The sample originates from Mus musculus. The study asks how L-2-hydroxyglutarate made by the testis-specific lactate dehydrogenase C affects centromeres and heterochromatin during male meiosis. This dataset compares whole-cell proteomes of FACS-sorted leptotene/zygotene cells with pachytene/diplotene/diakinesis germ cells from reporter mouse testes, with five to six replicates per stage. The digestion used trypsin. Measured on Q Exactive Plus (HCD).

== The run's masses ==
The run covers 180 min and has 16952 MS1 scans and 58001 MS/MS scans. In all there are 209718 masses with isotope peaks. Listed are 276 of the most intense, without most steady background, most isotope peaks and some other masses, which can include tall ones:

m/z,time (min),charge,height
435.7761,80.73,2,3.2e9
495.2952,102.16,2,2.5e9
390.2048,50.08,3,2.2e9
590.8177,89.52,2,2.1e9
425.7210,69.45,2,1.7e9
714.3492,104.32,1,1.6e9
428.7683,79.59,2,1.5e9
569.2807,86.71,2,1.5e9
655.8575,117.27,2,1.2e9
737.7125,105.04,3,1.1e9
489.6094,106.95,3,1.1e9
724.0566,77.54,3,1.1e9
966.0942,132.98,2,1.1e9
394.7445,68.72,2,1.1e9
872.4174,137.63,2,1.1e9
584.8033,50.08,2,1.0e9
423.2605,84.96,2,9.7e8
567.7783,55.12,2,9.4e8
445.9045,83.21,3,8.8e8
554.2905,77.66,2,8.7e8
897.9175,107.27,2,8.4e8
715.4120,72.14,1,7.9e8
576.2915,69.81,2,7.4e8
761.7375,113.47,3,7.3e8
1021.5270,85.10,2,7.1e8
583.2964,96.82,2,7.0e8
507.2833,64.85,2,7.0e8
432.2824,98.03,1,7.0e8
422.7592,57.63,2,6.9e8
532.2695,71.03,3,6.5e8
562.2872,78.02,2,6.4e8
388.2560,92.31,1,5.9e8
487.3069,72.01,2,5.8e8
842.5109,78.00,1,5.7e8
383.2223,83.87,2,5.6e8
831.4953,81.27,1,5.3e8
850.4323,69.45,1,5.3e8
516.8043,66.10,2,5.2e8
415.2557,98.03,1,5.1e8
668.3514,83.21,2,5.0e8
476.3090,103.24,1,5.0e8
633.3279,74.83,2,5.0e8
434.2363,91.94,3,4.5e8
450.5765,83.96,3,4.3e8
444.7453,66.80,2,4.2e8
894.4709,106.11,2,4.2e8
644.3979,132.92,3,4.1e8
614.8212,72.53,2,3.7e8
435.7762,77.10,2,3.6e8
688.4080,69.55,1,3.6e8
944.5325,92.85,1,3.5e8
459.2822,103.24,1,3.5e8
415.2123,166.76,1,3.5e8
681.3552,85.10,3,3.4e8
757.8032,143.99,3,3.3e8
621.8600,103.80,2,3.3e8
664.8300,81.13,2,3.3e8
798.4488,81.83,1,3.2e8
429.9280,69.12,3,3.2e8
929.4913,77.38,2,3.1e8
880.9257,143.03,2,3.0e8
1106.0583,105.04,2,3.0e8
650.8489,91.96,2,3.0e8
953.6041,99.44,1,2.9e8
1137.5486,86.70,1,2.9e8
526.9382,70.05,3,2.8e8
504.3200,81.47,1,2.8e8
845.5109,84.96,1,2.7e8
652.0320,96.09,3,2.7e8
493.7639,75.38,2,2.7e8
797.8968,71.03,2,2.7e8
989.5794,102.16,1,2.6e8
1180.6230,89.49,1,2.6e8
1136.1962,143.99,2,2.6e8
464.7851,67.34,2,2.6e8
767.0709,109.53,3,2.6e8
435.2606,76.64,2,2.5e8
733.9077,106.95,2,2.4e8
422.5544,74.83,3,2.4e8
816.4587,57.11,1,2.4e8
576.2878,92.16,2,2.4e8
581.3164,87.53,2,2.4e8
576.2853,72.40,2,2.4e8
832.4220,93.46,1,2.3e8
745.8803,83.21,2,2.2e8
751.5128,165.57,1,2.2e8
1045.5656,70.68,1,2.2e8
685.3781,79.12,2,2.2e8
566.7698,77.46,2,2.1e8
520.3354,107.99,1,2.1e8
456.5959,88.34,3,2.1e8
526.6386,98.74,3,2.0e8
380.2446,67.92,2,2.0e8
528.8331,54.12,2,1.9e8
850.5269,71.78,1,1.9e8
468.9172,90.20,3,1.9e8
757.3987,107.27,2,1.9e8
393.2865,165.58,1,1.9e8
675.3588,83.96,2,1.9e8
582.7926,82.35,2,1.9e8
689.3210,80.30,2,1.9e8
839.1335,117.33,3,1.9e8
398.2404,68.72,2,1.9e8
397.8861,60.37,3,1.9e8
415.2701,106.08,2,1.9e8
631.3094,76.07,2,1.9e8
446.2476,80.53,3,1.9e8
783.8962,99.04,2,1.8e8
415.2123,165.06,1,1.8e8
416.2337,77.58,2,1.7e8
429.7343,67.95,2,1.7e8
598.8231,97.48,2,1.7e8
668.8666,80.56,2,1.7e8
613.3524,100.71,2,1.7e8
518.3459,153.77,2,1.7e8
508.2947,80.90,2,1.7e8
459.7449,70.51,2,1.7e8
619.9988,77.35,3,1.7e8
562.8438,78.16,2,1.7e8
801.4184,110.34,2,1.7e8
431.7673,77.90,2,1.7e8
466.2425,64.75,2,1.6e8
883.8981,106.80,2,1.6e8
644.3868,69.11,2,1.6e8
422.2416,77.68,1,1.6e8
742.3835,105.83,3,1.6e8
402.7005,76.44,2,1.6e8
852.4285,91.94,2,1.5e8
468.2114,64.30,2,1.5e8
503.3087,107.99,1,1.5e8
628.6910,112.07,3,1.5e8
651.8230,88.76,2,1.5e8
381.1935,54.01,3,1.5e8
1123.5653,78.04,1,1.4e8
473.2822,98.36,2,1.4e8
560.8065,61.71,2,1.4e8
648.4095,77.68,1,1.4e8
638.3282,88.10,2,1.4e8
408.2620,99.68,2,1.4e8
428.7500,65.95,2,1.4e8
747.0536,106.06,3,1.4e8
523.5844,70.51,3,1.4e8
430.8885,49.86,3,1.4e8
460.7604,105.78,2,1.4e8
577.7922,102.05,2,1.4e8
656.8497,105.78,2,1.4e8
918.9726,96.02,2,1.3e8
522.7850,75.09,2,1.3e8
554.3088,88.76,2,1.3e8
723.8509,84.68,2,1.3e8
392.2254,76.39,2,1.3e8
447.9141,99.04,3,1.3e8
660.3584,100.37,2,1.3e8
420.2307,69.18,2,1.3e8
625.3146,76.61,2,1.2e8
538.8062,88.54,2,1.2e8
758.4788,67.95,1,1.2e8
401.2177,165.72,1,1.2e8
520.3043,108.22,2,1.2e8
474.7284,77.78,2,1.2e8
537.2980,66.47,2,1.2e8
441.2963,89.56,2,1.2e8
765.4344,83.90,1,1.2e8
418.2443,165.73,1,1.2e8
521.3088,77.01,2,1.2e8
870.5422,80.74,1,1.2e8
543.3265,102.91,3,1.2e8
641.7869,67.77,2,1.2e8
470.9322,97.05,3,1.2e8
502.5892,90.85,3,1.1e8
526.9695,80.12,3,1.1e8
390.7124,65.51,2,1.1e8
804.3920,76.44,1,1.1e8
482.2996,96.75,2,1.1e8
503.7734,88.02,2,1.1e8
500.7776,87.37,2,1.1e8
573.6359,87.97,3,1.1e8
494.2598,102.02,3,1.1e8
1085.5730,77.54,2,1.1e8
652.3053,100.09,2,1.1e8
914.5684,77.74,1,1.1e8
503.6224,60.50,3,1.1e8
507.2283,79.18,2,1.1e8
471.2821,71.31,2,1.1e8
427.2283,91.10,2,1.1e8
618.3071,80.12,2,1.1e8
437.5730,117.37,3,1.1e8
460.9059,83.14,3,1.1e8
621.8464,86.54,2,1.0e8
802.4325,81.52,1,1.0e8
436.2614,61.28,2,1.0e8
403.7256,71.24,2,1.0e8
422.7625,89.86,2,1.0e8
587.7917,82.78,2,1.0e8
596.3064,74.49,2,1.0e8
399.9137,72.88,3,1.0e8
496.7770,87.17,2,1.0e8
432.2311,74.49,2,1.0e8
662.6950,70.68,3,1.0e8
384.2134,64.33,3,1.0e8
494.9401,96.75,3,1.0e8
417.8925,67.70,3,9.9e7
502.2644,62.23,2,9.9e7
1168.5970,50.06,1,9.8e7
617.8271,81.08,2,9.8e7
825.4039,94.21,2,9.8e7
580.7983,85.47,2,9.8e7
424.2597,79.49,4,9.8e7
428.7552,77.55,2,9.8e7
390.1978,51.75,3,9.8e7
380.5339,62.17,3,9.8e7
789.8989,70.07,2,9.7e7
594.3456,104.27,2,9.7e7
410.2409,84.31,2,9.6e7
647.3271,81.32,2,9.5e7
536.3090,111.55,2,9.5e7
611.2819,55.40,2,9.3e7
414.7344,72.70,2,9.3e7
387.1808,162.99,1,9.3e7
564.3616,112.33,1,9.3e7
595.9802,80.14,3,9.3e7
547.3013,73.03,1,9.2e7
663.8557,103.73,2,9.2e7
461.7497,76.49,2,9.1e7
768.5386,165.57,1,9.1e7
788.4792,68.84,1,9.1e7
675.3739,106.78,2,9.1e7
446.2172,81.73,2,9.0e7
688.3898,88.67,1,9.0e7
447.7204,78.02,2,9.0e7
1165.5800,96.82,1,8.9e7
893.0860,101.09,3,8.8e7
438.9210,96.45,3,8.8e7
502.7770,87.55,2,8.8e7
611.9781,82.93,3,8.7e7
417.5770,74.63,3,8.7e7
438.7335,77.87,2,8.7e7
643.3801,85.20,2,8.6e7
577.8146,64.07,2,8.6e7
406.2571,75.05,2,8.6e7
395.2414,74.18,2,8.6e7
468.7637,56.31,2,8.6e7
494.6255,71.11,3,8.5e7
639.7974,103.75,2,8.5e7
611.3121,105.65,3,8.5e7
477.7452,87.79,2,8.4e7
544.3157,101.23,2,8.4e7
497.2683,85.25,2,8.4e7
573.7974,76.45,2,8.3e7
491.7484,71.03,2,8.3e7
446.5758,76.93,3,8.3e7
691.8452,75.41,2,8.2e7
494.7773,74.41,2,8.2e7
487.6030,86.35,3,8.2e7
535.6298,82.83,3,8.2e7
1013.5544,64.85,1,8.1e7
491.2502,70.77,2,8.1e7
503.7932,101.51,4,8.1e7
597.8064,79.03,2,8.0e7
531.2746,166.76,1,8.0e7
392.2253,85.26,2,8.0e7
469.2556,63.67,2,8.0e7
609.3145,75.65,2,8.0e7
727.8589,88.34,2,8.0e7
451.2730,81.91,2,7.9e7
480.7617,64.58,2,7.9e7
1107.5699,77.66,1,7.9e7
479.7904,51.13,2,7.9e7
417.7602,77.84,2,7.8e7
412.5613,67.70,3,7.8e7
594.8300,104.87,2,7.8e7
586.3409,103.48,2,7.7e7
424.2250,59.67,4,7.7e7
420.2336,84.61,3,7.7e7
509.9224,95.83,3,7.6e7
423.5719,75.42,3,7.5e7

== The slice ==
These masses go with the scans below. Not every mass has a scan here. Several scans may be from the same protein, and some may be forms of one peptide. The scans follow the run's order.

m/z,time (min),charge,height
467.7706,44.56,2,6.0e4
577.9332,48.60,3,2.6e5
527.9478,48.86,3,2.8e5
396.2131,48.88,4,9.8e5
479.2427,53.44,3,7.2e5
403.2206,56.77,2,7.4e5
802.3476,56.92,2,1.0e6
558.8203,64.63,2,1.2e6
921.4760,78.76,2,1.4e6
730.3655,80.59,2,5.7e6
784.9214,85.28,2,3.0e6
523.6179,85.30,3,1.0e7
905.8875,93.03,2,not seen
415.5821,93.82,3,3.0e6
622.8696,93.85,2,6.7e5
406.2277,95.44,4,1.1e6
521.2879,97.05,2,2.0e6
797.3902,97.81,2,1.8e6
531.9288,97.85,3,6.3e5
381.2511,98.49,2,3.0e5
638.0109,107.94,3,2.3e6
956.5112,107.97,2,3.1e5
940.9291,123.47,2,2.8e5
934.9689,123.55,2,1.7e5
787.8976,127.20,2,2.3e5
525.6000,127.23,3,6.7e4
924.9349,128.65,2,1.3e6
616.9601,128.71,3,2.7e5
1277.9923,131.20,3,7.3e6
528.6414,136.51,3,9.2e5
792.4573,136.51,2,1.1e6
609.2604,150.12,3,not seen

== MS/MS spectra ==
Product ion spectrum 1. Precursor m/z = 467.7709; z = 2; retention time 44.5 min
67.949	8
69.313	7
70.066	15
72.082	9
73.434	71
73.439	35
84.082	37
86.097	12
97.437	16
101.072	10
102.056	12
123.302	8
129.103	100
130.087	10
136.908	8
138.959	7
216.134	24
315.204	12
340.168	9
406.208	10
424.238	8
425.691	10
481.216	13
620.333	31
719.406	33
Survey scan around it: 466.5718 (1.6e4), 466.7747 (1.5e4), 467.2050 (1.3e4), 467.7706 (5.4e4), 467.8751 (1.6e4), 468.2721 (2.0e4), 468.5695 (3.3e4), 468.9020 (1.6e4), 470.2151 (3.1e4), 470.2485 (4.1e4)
Fragment ions: 406.208 y4, 620.333 y6, 719.406 y7, 216.134 b2, 315.204 b3, 72.082 imm(V), 84.082 imm(K-NH3), 86.097 imm(L/I)
ID: SKVTLGSSR, fairly high, 90%

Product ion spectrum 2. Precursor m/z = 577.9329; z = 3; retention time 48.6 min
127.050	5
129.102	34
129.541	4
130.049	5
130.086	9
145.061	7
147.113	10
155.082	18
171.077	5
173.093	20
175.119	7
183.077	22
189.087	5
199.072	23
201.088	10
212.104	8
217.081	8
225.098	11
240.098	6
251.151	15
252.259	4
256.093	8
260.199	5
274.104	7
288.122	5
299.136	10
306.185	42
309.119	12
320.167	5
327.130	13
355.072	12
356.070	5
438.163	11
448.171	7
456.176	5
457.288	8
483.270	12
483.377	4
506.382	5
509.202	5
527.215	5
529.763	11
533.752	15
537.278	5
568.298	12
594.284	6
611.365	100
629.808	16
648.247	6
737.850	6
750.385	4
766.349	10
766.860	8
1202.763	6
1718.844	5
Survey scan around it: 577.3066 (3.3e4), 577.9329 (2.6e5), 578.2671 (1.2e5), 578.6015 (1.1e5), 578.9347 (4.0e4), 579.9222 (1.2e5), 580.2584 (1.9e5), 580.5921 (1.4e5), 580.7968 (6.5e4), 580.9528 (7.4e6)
Fragment ions: 147.113 y1, 457.288 y4, 611.365 y6, 306.185 y6 2+, 529.763 y11 2+, 594.284 y12 2+, 629.808 y13 2+, 737.850 y15 2+, 766.349 y16 2+, 201.088 b2, 129.102 y1-H2O, 130.086 y1-NH3, 183.077 b2-H2O, 240.098 b3-H2O, 327.130 b4-H2O, 456.176 b5-H2O, 527.215 b6-H2O, 173.093 a2, 127.050 int(GS-H2O), 145.061 int(GS), 155.082 int(PG), 189.087 int(SE-CO), 199.072 int(SE-H2O), 212.104 int(GPG), 217.081 int(SE), 256.093 int(GSE-H2O), 274.104 int(GSE), 288.122 int(SEA)
ID: EAGSEAESSSADPGPGRK, fairly high, 90%

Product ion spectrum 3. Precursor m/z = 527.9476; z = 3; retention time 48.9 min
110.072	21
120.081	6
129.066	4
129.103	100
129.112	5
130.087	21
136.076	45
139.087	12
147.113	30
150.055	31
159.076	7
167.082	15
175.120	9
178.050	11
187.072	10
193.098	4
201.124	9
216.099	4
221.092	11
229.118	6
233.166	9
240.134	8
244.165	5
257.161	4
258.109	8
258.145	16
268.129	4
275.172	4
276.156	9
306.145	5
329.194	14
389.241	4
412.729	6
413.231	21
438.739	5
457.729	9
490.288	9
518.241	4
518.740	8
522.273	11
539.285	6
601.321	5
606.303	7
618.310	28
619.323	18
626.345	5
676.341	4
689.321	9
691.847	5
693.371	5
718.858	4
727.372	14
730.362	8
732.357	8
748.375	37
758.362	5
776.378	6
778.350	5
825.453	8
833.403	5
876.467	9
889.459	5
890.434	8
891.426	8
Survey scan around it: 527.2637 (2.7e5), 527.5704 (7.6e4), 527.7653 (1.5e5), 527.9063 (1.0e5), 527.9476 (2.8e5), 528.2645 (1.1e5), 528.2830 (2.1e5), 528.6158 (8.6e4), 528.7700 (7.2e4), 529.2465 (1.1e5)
Fragment ions: 147.113 y1, 275.172 y2, 776.378 y6, 889.459 y7, 691.847 y11 2+, 727.372 y12 2+, 693.371 b6, 129.103 y1-H2O, 130.087 y1-NH3, 257.161 y2-H2O, 258.145 y2-NH3, 758.362 y6-H2O, 718.858 y12-NH3 2+, 539.285 b5-NH3, 676.341 b6-NH3, 522.273 precursor-NH3 3+, 110.072 imm(H)
ID: KADIQHLEEDKQK, high, 99%

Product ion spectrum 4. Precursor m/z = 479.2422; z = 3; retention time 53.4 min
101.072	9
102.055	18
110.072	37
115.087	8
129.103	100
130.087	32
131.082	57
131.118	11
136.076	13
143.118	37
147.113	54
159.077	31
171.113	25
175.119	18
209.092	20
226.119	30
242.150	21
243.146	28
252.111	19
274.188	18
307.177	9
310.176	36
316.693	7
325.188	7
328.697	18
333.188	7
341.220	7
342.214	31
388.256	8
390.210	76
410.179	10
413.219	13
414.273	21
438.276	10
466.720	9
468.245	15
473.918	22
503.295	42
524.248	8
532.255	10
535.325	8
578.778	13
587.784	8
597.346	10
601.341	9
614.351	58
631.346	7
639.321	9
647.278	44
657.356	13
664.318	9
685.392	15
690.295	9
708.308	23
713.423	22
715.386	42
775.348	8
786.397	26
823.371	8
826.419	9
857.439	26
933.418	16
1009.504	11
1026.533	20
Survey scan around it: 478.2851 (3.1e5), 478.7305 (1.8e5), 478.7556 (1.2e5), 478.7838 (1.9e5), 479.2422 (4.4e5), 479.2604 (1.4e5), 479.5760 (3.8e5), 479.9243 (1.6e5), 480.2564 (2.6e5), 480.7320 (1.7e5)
Fragment ions: 175.119 y1, 333.188 y3, 390.210 y4, 503.295 y5, 1026.533 y11, 639.321 y14 2+, 159.077 b2, 410.179 b5, 708.308 b9, 933.418 b11, 243.146 y5-H2O 2+, 307.177 y6-H2O 2+, 1009.504 y11-NH3, 690.295 b9-H2O, 131.082 a2, 252.111 int(GGH), 524.248 int(PGSGPQ), 101.072 imm(Q), 110.072 imm(H)
ID: SAGGHPGSGPQLGTGR, high, 99%
Probable second peptide in the scan: NKVPELQK, charge 2, m/z 478.28; its peaks: 147.113 y1, 342.214 b3, 388.256 y3, 614.351 y5, 713.423 y6

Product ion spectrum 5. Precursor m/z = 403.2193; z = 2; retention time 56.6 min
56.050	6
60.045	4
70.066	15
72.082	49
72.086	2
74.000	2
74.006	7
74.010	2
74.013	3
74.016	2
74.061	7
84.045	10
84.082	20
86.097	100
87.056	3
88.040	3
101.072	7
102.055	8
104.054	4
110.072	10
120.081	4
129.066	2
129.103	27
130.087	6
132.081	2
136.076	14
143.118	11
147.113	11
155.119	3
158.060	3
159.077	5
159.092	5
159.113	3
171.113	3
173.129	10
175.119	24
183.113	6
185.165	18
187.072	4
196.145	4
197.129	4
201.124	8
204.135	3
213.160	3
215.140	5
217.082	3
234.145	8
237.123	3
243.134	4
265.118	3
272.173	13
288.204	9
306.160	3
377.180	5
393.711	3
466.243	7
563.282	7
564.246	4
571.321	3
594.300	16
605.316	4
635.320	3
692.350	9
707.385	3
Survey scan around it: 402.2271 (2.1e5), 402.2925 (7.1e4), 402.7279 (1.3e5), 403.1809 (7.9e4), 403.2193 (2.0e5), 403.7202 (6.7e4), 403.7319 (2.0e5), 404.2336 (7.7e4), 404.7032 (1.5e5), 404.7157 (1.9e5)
Fragment ions: 147.113 y1, 234.145 y2, 605.316 y5, 692.350 y6, 201.124 b2, 129.103 y1-H2O, 130.087 y1-NH3, 183.113 b2-H2O, 173.129 a2, 60.045 imm(S), 84.045 imm(E-H2O), 84.082 imm(K-NH3), 86.097 imm(L/I), 102.055 imm(E)
ID: LSELESK, fairly high, 95%

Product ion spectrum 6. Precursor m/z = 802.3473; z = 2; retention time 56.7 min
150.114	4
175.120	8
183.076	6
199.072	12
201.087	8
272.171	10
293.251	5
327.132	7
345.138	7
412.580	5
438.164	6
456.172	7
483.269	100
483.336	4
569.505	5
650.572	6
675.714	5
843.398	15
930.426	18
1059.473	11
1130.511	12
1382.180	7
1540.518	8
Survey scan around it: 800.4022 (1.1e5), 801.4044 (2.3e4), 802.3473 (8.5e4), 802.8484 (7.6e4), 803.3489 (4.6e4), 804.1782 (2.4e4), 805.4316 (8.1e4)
Fragment ions: 175.120 y1, 483.269 y5, 843.398 y9, 930.426 y10, 1059.473 y11, 1130.511 y12, 201.087 b2, 345.138 b4, 183.076 b2-H2O, 327.132 b4-H2O, 456.172 b5-H2O
ID: EAGSEAESSSADPGPGR, high, 99%

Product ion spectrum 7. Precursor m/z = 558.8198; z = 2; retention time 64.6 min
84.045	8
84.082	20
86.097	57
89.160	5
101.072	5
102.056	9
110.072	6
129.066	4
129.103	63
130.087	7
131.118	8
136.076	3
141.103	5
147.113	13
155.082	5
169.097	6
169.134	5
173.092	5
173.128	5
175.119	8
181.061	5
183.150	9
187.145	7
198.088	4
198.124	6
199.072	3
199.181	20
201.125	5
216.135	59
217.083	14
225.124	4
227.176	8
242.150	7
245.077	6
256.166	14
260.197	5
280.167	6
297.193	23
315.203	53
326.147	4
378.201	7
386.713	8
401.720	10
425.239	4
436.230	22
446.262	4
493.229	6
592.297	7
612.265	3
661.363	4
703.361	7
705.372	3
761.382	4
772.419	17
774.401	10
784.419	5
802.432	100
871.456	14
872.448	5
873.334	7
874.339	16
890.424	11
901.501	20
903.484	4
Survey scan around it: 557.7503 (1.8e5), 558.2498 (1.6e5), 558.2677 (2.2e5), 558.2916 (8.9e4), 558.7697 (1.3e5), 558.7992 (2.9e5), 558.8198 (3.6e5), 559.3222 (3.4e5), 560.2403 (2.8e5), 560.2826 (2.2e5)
Fragment ions: 147.113 y1, 378.201 y4, 493.229 y5, 592.297 y6, 802.432 y8, 401.720 y8 2+, 901.501 y9, 216.135 b2, 315.203 b3, 129.103 y1-H2O, 130.087 y1-NH3, 784.419 y8-H2O, 198.124 b2-H2O, 297.193 b3-H2O, 425.239 int(PLVD), 84.082 imm(K-NH3), 86.097 imm(L/I)
ID: SKVPLVDSSGK, high, 99%

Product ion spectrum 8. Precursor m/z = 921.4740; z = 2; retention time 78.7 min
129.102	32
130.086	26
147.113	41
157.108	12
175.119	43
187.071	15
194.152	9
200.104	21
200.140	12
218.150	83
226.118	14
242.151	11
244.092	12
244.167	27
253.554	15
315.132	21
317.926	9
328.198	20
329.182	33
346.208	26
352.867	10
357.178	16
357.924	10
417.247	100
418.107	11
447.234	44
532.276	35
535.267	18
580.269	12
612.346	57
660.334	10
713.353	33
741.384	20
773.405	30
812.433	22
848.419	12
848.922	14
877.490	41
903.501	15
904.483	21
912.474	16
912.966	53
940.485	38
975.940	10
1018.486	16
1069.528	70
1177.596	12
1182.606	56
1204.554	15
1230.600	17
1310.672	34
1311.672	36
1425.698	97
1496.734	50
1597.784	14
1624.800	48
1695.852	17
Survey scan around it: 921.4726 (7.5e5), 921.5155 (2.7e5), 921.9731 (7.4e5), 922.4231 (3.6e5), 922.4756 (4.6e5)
Fragment ions: 147.113 y1, 218.150 y2, 346.208 y3, 417.247 y4, 532.276 y5, 660.334 y6, 1230.600 y11, 612.346 b5, 741.384 b6, 812.433 b7, 940.485 b8, 1069.528 b9, 535.267 b9 2+, 1182.606 b10, 1310.672 b11, 1425.698 b12, 713.353 b12 2+, 1496.734 b13, 1624.800 b14, 848.419 b15 2+, 129.102 y1-H2O, 130.086 y1-NH3, 200.140 y2-H2O, 328.198 y3-H2O, 329.182 y3-NH3, 912.474 precursor-H2O 2+, 912.966 precursor-NH3 2+, 187.071 int(DA), 200.104 int(AQ), 242.151 int(LQ), 244.092 int(QD), 315.132 int(QDA), 357.178 int(LQD), 848.922 b15 2+ isotope, 1311.672 b11 isotope
ID: RLVQDEAQELQDAQAK, high, 99%

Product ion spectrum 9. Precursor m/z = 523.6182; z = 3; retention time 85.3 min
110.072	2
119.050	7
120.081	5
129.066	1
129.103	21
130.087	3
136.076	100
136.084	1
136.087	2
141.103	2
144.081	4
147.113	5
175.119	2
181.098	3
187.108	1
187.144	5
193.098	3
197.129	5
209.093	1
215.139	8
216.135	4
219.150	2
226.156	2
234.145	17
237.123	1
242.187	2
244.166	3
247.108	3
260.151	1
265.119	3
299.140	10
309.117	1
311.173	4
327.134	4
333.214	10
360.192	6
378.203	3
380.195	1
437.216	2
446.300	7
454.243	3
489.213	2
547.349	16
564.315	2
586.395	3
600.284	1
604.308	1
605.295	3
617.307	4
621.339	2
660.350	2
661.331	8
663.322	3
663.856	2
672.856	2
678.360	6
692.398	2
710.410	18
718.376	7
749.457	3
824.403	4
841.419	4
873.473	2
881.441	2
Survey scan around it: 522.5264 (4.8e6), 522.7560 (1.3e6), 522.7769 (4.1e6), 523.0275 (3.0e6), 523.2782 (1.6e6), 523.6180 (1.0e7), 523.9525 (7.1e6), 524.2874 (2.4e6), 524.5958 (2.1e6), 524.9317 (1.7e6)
Fragment ions: 147.113 y1, 234.145 y2, 333.214 y3, 446.300 y4, 547.349 y5, 710.410 y6, 873.473 y7, 663.856 y12 2+, 129.103 y1-H2O, 130.087 y1-NH3, 216.135 y2-H2O, 692.398 y6-H2O, 564.315 b5-H2O, 621.339 b6-H2O, 311.173 b6-H2O 2+, 678.360 b7-H2O, 841.419 b8-H2O, 215.139 a2, 187.108 int(VS), 226.156 int(KP), 237.123 int(YT-CO), 242.187 int(IK), 247.108 int(YT-H2O), 265.119 int(YT), 299.140 int(YY-CO), 327.134 int(YY), 360.192 int(YTL-H2O), 378.203 int(YTL), 489.213 int(PNGGY), 136.076 imm(Y)
ID: EIKPNGGYYTLVSK, high, 99%

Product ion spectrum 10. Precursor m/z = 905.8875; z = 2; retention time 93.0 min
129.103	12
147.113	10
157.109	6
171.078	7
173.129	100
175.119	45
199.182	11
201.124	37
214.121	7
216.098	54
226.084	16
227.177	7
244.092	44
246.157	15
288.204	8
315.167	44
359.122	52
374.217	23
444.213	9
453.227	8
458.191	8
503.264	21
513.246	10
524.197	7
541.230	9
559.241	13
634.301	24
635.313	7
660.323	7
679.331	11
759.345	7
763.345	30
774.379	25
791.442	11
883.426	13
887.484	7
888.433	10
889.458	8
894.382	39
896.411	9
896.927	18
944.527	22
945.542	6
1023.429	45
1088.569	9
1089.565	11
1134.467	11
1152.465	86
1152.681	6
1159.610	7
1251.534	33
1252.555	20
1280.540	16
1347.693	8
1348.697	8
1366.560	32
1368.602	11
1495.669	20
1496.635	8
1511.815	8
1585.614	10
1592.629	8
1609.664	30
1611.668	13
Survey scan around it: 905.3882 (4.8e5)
Fragment ions: 175.119 y1, 246.157 y2, 374.217 y3, 503.264 y4, 634.301 y5, 763.345 y6, 894.382 y7, 1023.429 y8, 1152.465 y9, 1251.534 y10, 1366.560 y11, 1609.664 y13, 201.124 b2, 315.167 b3, 444.213 b4, 559.241 b5, 157.109 y1-H2O, 1134.467 y9-H2O, 1592.629 y13-NH3, 541.230 b5-H2O, 173.129 a2, 214.121 int(VN), 216.098 int(NE-CO), 226.084 int(NE-H2O), 244.092 int(NE), 359.122 int(NED), 458.191 int(VNED)
ID: TVNEDVEEMEMEQAR picked at isotope +1, high, 99%

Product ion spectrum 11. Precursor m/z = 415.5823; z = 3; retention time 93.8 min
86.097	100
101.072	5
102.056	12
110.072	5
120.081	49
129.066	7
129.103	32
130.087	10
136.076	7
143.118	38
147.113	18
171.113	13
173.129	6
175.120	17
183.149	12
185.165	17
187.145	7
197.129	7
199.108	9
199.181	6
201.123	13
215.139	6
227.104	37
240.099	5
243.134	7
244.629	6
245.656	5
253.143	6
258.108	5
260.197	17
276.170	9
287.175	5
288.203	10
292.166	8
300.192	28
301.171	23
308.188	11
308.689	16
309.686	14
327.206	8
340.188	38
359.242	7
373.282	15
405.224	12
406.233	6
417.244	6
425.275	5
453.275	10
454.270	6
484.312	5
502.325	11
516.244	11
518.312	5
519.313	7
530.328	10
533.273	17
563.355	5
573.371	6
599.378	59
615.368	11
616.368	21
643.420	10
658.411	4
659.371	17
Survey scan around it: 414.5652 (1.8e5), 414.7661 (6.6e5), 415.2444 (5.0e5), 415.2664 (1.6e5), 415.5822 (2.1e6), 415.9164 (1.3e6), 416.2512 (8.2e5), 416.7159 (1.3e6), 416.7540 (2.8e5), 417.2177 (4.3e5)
Fragment ions: 147.113 y1, 260.197 y2, 373.282 y3, 187.145 y3 2+, 502.325 y4, 599.378 y5, 300.192 y5 2+, 276.170 b2, 533.273 b4, 129.103 y1-H2O, 130.087 y1-NH3, 484.312 y4-H2O, 516.244 b4-NH3, 340.188 int(LPE), 453.275 int(LPEI), 86.097 imm(L/I), 101.072 imm(Q), 102.056 imm(E), 120.081 imm(F)
ID: FKEQLPEILK, high, 99%

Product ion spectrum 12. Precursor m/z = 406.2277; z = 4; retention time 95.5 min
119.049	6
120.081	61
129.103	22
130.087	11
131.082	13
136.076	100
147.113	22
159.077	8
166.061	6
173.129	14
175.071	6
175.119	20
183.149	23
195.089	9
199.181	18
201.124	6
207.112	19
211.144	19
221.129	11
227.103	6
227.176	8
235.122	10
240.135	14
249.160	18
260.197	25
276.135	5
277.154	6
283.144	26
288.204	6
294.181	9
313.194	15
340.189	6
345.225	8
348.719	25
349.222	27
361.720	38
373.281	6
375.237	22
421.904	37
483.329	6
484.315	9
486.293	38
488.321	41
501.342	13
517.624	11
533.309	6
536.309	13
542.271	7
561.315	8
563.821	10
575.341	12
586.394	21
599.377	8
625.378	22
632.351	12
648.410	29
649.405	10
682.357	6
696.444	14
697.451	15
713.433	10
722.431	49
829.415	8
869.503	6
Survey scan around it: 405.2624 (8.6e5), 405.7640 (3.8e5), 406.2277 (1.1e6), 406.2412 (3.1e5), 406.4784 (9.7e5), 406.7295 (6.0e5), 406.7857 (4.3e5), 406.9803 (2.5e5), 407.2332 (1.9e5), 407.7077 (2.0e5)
Fragment ions: 175.119 y1, 288.204 y2, 375.237 y3, 488.321 y4, 625.378 y5, 313.194 y5 2+, 722.431 y6, 361.720 y6 2+, 869.503 y7, 563.821 y10 2+, 632.351 y11 2+, 421.904 y11 3+, 517.624 y14 3+, 159.077 b2, 131.082 a2, 120.081 imm(F)
ID: ASSLHGSLFPHLSLR, high, 99%

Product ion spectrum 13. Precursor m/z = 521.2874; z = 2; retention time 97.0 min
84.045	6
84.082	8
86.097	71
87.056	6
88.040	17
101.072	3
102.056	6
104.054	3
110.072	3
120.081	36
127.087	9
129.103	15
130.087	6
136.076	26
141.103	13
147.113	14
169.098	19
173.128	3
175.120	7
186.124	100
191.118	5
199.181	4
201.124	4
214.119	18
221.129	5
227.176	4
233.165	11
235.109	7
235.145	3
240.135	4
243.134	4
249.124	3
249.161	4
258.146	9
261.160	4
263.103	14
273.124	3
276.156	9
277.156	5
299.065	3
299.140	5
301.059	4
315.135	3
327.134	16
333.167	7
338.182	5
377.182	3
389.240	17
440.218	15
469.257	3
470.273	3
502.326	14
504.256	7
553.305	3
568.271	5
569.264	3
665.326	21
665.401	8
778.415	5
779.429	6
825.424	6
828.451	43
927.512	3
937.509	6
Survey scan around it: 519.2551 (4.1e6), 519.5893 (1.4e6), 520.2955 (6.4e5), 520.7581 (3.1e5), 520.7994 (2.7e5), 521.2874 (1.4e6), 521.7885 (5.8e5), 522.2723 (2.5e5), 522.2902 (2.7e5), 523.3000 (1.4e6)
Fragment ions: 147.113 y1, 276.156 y2, 389.240 y3, 502.326 y4, 828.451 y6, 927.512 y7, 214.119 b2, 377.182 b3, 129.103 y1-H2O, 130.087 y1-NH3, 258.146 y2-H2O, 87.056 a1, 186.124 a2, 199.181 int(LL-CO), 227.176 int(LL), 243.134 int(LE), 249.161 int(YL-CO), 277.156 int(YL), 299.140 int(YY-CO), 327.134 int(YY), 440.218 int(YYL), 553.305 int(YYLL), 84.045 imm(E-H2O), 84.082 imm(K-NH3), 86.097 imm(L/I), 102.056 imm(E), 136.076 imm(Y)
ID: NVYYLLEK, high, 99%

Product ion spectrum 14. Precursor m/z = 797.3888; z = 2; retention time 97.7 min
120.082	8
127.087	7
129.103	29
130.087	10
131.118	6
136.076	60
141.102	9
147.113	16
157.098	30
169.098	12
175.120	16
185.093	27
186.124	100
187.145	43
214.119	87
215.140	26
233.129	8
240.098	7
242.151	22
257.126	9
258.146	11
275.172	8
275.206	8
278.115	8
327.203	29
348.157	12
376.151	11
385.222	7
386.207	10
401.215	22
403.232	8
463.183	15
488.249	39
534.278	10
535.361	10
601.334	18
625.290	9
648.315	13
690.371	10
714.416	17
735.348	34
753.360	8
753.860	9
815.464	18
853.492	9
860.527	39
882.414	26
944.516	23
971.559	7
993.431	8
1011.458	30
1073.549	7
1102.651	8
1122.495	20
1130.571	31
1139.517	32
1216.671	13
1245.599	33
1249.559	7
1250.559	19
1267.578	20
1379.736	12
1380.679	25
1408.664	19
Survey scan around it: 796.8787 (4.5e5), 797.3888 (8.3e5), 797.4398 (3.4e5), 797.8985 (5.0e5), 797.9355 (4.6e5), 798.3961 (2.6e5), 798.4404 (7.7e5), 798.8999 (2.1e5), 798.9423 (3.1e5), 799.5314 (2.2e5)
Fragment ions: 147.113 y1, 275.172 y2, 403.232 y3, 648.315 y5, 735.348 y6, 882.414 y7, 1011.458 y8, 1139.517 y9, 1267.578 y10, 214.119 b2, 327.203 b3, 129.103 y1-H2O, 130.087 y1-NH3, 258.146 y2-NH3, 385.222 y3-H2O, 386.207 y3-NH3, 1122.495 y9-NH3, 1249.559 y10-H2O, 1250.559 y10-NH3, 625.290 y10-H2O 2+, 186.124 a2, 242.151 int(LQ), 257.126 int(QQ), 120.082 imm(F)
ID: NVLQQEFSNMQQK, high, 99%

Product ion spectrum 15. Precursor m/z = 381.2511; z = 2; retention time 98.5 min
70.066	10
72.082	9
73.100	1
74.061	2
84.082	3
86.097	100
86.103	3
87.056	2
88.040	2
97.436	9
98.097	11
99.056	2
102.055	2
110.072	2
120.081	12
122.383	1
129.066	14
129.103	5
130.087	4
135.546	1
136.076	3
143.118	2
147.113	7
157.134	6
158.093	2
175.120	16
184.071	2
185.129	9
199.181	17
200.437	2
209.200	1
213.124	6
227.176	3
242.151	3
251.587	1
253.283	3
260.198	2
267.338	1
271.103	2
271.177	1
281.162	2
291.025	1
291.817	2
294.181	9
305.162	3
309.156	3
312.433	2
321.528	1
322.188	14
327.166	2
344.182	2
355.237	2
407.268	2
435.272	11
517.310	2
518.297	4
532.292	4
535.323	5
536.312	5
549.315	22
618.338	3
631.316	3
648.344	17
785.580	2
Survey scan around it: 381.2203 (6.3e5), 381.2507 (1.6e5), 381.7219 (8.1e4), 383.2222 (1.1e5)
Fragment ions: 147.113 y1, 294.181 y2, 407.268 y3, 185.129 b2, 242.151 b3, 355.237 b4, 129.103 y1-H2O, 130.087 y1-NH3, 157.134 a2, 84.082 imm(K-NH3), 86.097 imm(L/I), 120.081 imm(F)
ID: ALGLLFK, high, 98%

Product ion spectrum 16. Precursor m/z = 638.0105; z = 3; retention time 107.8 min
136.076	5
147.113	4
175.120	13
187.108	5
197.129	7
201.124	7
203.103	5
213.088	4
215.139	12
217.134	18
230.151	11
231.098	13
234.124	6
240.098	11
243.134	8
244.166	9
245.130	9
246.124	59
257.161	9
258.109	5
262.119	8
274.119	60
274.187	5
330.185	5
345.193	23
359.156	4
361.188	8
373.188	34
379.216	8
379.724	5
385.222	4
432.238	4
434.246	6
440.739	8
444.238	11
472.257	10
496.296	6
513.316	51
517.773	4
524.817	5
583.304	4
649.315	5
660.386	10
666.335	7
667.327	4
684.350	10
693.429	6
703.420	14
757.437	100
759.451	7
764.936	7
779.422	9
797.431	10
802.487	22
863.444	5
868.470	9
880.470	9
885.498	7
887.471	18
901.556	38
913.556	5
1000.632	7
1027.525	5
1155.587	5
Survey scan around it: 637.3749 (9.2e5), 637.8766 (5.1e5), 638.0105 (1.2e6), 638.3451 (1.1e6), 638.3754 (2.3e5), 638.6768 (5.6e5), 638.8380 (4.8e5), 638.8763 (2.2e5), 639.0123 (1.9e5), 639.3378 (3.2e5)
Fragment ions: 175.120 y1, 513.316 y4, 257.161 y4 2+, 660.386 y5, 757.437 y6, 885.498 y7, 583.304 b5, 684.350 b6, 797.431 b7, 1027.525 b9, 1155.587 b10, 868.470 y7-NH3, 666.335 b6-H2O, 667.327 b6-NH3, 779.422 b7-H2O, 880.470 b8-H2O, 440.739 b8-H2O 2+, 359.156 int(TEQ), 373.188 int(QPF)
ID: QLHGFTITEQPFPLQR, high, 99%

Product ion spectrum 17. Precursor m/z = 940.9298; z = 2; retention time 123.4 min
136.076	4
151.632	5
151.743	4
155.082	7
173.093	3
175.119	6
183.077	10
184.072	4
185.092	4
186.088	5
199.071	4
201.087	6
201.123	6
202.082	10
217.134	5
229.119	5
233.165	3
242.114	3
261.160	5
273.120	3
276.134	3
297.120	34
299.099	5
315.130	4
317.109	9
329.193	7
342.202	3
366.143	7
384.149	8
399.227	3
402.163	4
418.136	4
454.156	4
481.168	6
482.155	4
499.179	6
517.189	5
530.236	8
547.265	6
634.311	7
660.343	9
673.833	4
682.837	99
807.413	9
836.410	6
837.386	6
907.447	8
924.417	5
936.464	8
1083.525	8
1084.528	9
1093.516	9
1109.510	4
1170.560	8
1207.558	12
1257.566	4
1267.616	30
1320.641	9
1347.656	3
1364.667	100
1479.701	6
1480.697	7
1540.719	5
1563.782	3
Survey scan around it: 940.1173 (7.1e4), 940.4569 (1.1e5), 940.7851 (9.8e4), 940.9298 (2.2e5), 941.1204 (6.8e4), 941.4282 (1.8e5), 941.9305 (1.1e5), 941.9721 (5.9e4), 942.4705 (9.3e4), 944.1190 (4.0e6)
Fragment ions: 175.119 y1, 329.193 y3, 547.265 y4, 660.343 y5, 807.413 y6, 936.464 y7, 1083.525 y8, 1170.560 y9, 1267.616 y10, 634.311 y10 2+, 1364.667 y11, 682.837 y11 2+, 1479.701 y12, 201.087 b2, 315.130 b3, 402.163 b4, 517.189 b5, 530.236 y4-NH3, 1347.656 y11-NH3, 673.833 y11-H2O 2+, 183.077 b2-H2O, 297.120 b3-H2O, 384.149 b4-H2O, 499.179 b5-H2O, 173.093 a2, 155.082 int(GP), 184.072 int(NS-H2O), 185.092 int(PS), 186.088 int(AN), 202.082 int(NS), 233.165 int(FL-CO), 261.160 int(FL), 273.120 int(ANS), 299.099 int(NSD-H2O), 317.109 int(NSD), 1084.528 y8 isotope, 1480.697 y12 isotope
ID: EANSDPPSFEFLW[+31.9898]GPR, fairly high, 90%

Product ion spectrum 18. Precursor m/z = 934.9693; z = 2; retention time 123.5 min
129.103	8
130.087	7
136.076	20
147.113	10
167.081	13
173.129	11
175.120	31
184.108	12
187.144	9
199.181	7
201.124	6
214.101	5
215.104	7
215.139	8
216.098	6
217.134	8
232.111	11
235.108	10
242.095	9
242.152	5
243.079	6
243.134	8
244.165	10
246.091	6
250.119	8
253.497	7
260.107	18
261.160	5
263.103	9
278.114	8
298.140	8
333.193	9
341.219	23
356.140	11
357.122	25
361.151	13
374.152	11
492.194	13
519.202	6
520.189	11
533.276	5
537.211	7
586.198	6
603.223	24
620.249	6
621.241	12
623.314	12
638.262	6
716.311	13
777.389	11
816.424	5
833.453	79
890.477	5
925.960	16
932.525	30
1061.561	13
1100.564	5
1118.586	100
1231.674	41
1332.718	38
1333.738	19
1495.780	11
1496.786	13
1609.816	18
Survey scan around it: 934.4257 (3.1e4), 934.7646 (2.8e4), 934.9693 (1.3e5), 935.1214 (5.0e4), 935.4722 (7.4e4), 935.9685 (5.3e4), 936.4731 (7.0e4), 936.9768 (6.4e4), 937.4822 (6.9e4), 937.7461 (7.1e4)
Fragment ions: 175.120 y1, 623.314 y5, 833.453 y7, 932.525 y8, 1061.561 y9, 1118.586 y10, 1231.674 y11, 1332.718 y12, 1495.780 y13, 1609.816 y14, 260.107 b2, 374.152 b3, 537.211 b4, 638.262 b5, 816.424 y7-NH3, 1100.564 y10-H2O, 242.095 b2-H2O, 243.079 b2-NH3, 356.140 b3-H2O, 357.122 b3-NH3, 519.202 b4-H2O, 520.189 b4-NH3, 620.249 b5-H2O, 621.241 b5-NH3, 232.111 a2, 925.960 precursor-H2O 2+, 173.129 int(IS-CO), 187.144 int(TI-CO), 201.124 int(IS), 215.104 int(VD), 215.139 int(TI), 235.108 int(SF), 246.091 int(MN), 250.119 int(NY-CO), 278.114 int(NY), 136.076 imm(Y), 1496.786 y13 isotope
ID: QMNYTIGEVPISFVDR, high, 99%

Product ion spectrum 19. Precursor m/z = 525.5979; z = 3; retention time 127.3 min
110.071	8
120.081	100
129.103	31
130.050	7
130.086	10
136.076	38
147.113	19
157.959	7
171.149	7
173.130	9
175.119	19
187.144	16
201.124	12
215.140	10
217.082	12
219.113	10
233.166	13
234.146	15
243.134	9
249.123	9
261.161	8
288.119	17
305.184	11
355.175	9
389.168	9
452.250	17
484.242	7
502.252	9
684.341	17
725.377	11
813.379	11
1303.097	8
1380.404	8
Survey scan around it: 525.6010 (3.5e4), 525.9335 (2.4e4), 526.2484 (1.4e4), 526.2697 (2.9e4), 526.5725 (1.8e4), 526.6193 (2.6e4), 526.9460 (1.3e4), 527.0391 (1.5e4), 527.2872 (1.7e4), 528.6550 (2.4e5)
Fragment ions: 147.113 y1, 234.146 y2, 305.184 y3, 452.250 y4, 684.341 y6, 813.379 y7, 215.140 b2, 502.252 b5, 129.103 y1-H2O, 130.086 y1-NH3, 484.242 b5-H2O, 187.144 a2, 217.082 int(SE), 219.113 int(AF), 233.166 int(FI-CO), 243.134 int(IE), 261.161 int(FI), 288.119 int(SEA), 389.168 int(TSEA), 120.081 imm(F)
ID: LTSEAFIETMFASK, high, 99%

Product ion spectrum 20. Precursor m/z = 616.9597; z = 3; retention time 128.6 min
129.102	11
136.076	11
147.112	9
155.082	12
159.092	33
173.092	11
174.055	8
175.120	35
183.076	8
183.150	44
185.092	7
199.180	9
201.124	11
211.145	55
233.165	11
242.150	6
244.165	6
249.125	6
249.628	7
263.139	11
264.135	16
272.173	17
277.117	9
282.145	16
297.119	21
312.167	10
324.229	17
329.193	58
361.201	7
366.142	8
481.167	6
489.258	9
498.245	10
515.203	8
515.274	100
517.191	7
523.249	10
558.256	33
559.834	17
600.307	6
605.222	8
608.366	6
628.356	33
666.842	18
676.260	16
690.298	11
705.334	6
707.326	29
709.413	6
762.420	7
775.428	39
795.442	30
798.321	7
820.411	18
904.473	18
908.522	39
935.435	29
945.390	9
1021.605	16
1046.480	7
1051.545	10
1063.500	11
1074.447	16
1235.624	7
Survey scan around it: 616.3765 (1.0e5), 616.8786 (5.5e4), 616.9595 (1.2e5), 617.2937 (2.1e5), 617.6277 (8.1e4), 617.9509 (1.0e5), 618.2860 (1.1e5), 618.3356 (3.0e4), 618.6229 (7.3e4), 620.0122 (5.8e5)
Compared with scan 17, the neutral mass is about 31.99 Da lighter. The peaks in common include scan 17's b5, y1 and y3. Moved by the same mass: scan 17's y4 to 515.274, y5 to 628.356, y6 to 775.428, y7 to 904.473, y8 to 1051.545.
Fragment ions: 175.120 y1, 272.173 y2, 329.193 y3, 515.274 y4, 628.356 y5, 775.428 y6, 904.473 y7, 1051.545 y8, 1235.624 y10, 666.842 y11 2+, 517.191 b5, 798.321 b8, 945.390 b9, 1074.447 b10, 312.167 y3-NH3, 498.245 y4-NH3, 249.628 y4-NH3 2+, 183.076 b2-H2O, 297.119 b3-H2O, 173.092 a2, 155.082 int(GP), 185.092 int(PS), 249.125 int(FE-CO), 264.135 int(PPS-H2O), 277.117 int(FE), 282.145 int(PPS), 558.256 int(PPSFE), 159.092 imm(W)
ID: EANSDPPSFEFLWGPR, high, 99%

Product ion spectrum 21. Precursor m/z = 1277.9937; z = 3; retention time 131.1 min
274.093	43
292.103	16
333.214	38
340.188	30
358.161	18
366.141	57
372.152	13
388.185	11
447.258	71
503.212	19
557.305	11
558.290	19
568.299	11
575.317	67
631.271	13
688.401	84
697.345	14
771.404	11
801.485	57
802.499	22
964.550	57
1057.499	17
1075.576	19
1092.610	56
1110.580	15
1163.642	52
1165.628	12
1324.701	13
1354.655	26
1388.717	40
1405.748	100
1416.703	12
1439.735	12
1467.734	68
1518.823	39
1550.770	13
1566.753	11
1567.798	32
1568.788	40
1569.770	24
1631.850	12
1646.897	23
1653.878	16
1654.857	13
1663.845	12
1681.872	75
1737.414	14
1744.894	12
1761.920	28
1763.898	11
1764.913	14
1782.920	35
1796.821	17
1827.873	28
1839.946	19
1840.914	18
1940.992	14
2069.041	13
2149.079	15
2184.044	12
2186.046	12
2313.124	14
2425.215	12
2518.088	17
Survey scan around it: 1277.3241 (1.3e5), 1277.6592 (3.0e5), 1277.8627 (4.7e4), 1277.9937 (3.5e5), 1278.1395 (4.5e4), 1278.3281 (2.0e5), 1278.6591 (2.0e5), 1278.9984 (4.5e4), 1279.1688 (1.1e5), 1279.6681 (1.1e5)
Fragment ions: nothing assigned
ID: unidentified

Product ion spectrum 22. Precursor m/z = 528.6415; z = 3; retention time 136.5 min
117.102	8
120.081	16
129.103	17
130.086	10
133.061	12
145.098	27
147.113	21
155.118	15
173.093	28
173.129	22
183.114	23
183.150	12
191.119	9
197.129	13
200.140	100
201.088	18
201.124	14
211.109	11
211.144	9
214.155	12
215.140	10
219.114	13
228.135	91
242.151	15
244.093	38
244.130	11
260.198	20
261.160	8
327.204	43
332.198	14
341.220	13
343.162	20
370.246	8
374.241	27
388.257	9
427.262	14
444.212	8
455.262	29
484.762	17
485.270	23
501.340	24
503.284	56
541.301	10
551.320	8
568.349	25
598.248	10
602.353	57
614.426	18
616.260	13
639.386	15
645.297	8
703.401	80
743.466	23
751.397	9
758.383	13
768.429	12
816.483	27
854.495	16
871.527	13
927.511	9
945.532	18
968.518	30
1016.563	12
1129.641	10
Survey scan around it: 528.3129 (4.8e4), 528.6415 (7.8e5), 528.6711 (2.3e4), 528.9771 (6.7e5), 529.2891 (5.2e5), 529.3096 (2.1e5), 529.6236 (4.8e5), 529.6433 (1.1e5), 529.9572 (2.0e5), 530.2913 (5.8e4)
Fragment ions: 147.113 y1, 260.198 y2, 374.241 y3, 503.284 y4, 602.353 y5, 703.401 y6, 816.483 y7, 945.532 y8, 1016.563 y9, 1129.641 y10, 228.135 b2, 327.204 b3, 455.262 b4, 568.349 b5, 639.386 b6, 768.429 b7, 129.103 y1-H2O, 130.086 y1-NH3, 485.270 y4-H2O, 927.511 y8-H2O, 211.109 b2-NH3, 551.320 b5-NH3, 751.397 b7-NH3, 200.140 a2, 173.093 int(AE-CO), 173.129 int(TV-CO), 183.114 int(TV-H2O), 197.129 int(LT-H2O), 201.088 int(AE), 201.124 int(TV), 214.155 int(QI-CO), 215.140 int(LT), 242.151 int(QI), 341.220 int(LVQ), 444.212 int(TVEN)
ID: NLVQIAELTVENIK, high, 99%
Probable second peptide in the scan: DQVDSAVQELLQLK, charge 3, m/z 529.29; its peaks: 244.093 b2, 343.162 b3, 388.257 y3, 501.340 y4, 614.426 y5, 616.260 b6, 743.466 y6, 871.527 y7

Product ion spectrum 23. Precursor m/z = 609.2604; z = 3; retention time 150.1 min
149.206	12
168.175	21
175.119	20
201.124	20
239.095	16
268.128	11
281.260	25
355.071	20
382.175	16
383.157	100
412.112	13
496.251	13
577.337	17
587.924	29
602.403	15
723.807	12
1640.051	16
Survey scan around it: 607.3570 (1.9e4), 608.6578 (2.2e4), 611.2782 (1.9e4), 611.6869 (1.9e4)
Fragment ions: 175.119 y1, 201.124 b2, 587.924 precursor-CH4SO 3+
ID: TVNEDVEEMEM[+15.9949]EQAR, very low, 35%; alternatively TVNEDVEEM[+15.9949]EMEQAR, very low, 25%
The site of the modification is ambiguous.

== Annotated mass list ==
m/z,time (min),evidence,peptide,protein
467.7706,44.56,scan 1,SKVTLGSSR,Mageb4
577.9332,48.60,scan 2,EAGSEAESSSADPGPGRK,Rrp1
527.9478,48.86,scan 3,KADIQHLEEDKQK,Cep55
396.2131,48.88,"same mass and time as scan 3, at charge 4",KADIQHLEEDKQK,Cep55
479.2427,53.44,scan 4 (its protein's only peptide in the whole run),SAGGHPGSGPQLGTGR,Gipc1 (rests on one peptide)
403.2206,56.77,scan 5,LSELESK,Cep55
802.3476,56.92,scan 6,EAGSEAESSSADPGPGR,Rrp1
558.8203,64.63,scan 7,SKVPLVDSSGK,Mageb4
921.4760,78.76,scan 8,RLVQDEAQELQDAQAK,Mageb4
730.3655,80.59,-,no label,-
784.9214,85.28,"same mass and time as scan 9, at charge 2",EIKPNGGYYTLVSK,Mageb4
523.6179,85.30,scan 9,EIKPNGGYYTLVSK,Mageb4
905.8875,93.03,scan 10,TVNEDVEEMEMEQAR picked at isotope +1,Baz1a
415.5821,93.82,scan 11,FKEQLPEILK,Mageb4
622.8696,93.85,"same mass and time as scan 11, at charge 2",FKEQLPEILK,Mageb4
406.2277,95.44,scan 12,ASSLHGSLFPHLSLR,Aaas
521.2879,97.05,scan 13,NVYYLLEK,Cep55
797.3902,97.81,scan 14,NVLQQEFSNMQQK,"Predicted gene, 61610 (A0ABA7IXF1)"
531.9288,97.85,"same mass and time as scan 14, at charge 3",NVLQQEFSNMQQK,"Predicted gene, 61610 (A0ABA7IXF1)"
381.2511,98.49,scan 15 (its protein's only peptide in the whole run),ALGLLFK,Fbxo47 (rests on one peptide)
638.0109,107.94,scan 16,QLHGFTITEQPFPLQR,Cep55
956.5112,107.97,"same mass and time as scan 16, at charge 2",QLHGFTITEQPFPLQR,Cep55
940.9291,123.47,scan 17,EANSDPPSFEFLW[+31.9898]GPR,Mageb4
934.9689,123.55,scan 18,QMNYTIGEVPISFVDR,Dpm1
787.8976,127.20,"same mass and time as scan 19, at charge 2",LTSEAFIETMFASK,Xpnpep3
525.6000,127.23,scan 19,LTSEAFIETMFASK,Xpnpep3
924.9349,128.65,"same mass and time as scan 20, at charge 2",EANSDPPSFEFLWGPR,Mageb4
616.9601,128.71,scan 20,EANSDPPSFEFLWGPR,Mageb4
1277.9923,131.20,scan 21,no label,-
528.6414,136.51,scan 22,NLVQIAELTVENIK,"Predicted gene, 61610 (A0ABA7IXF1)"
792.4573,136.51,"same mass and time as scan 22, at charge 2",NLVQIAELTVENIK,"Predicted gene, 61610 (A0ABA7IXF1)"
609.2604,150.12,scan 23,TVNEDVEEMEM[+15.9949]EQAR (only a guess),"Baz1a, if the peptide is right"

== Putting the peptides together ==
- Scans 1, 7, 8, 9, 11, 17 and 20: 6 peptides of Melanoma-associated antigen B4 (Mageb4, A2A9R3). These scans cover residues 16-31, 145-154, 170-183, 263-278, 381-389 and 542-552 of its 556 residues.
- Scans 2 and 6: 2 peptides of Ribosomal RNA processing protein 1 homolog A (Rrp1, P56183). These scans cover residues 431-448 of its 494 residues.
- Scans 3, 5, 13 and 16: 4 peptides of Centrosomal protein of 55 kDa (Cep55, Q8BT07). These scans cover residues 73-80, 139-145, 287-299 and 398-413 of its 462 residues.
- Scans 14 and 22: 2 peptides of Predicted gene, 61610 (Gm61610, A0ABA7IXF1). These scans cover residues 145-171 of its 456 residues.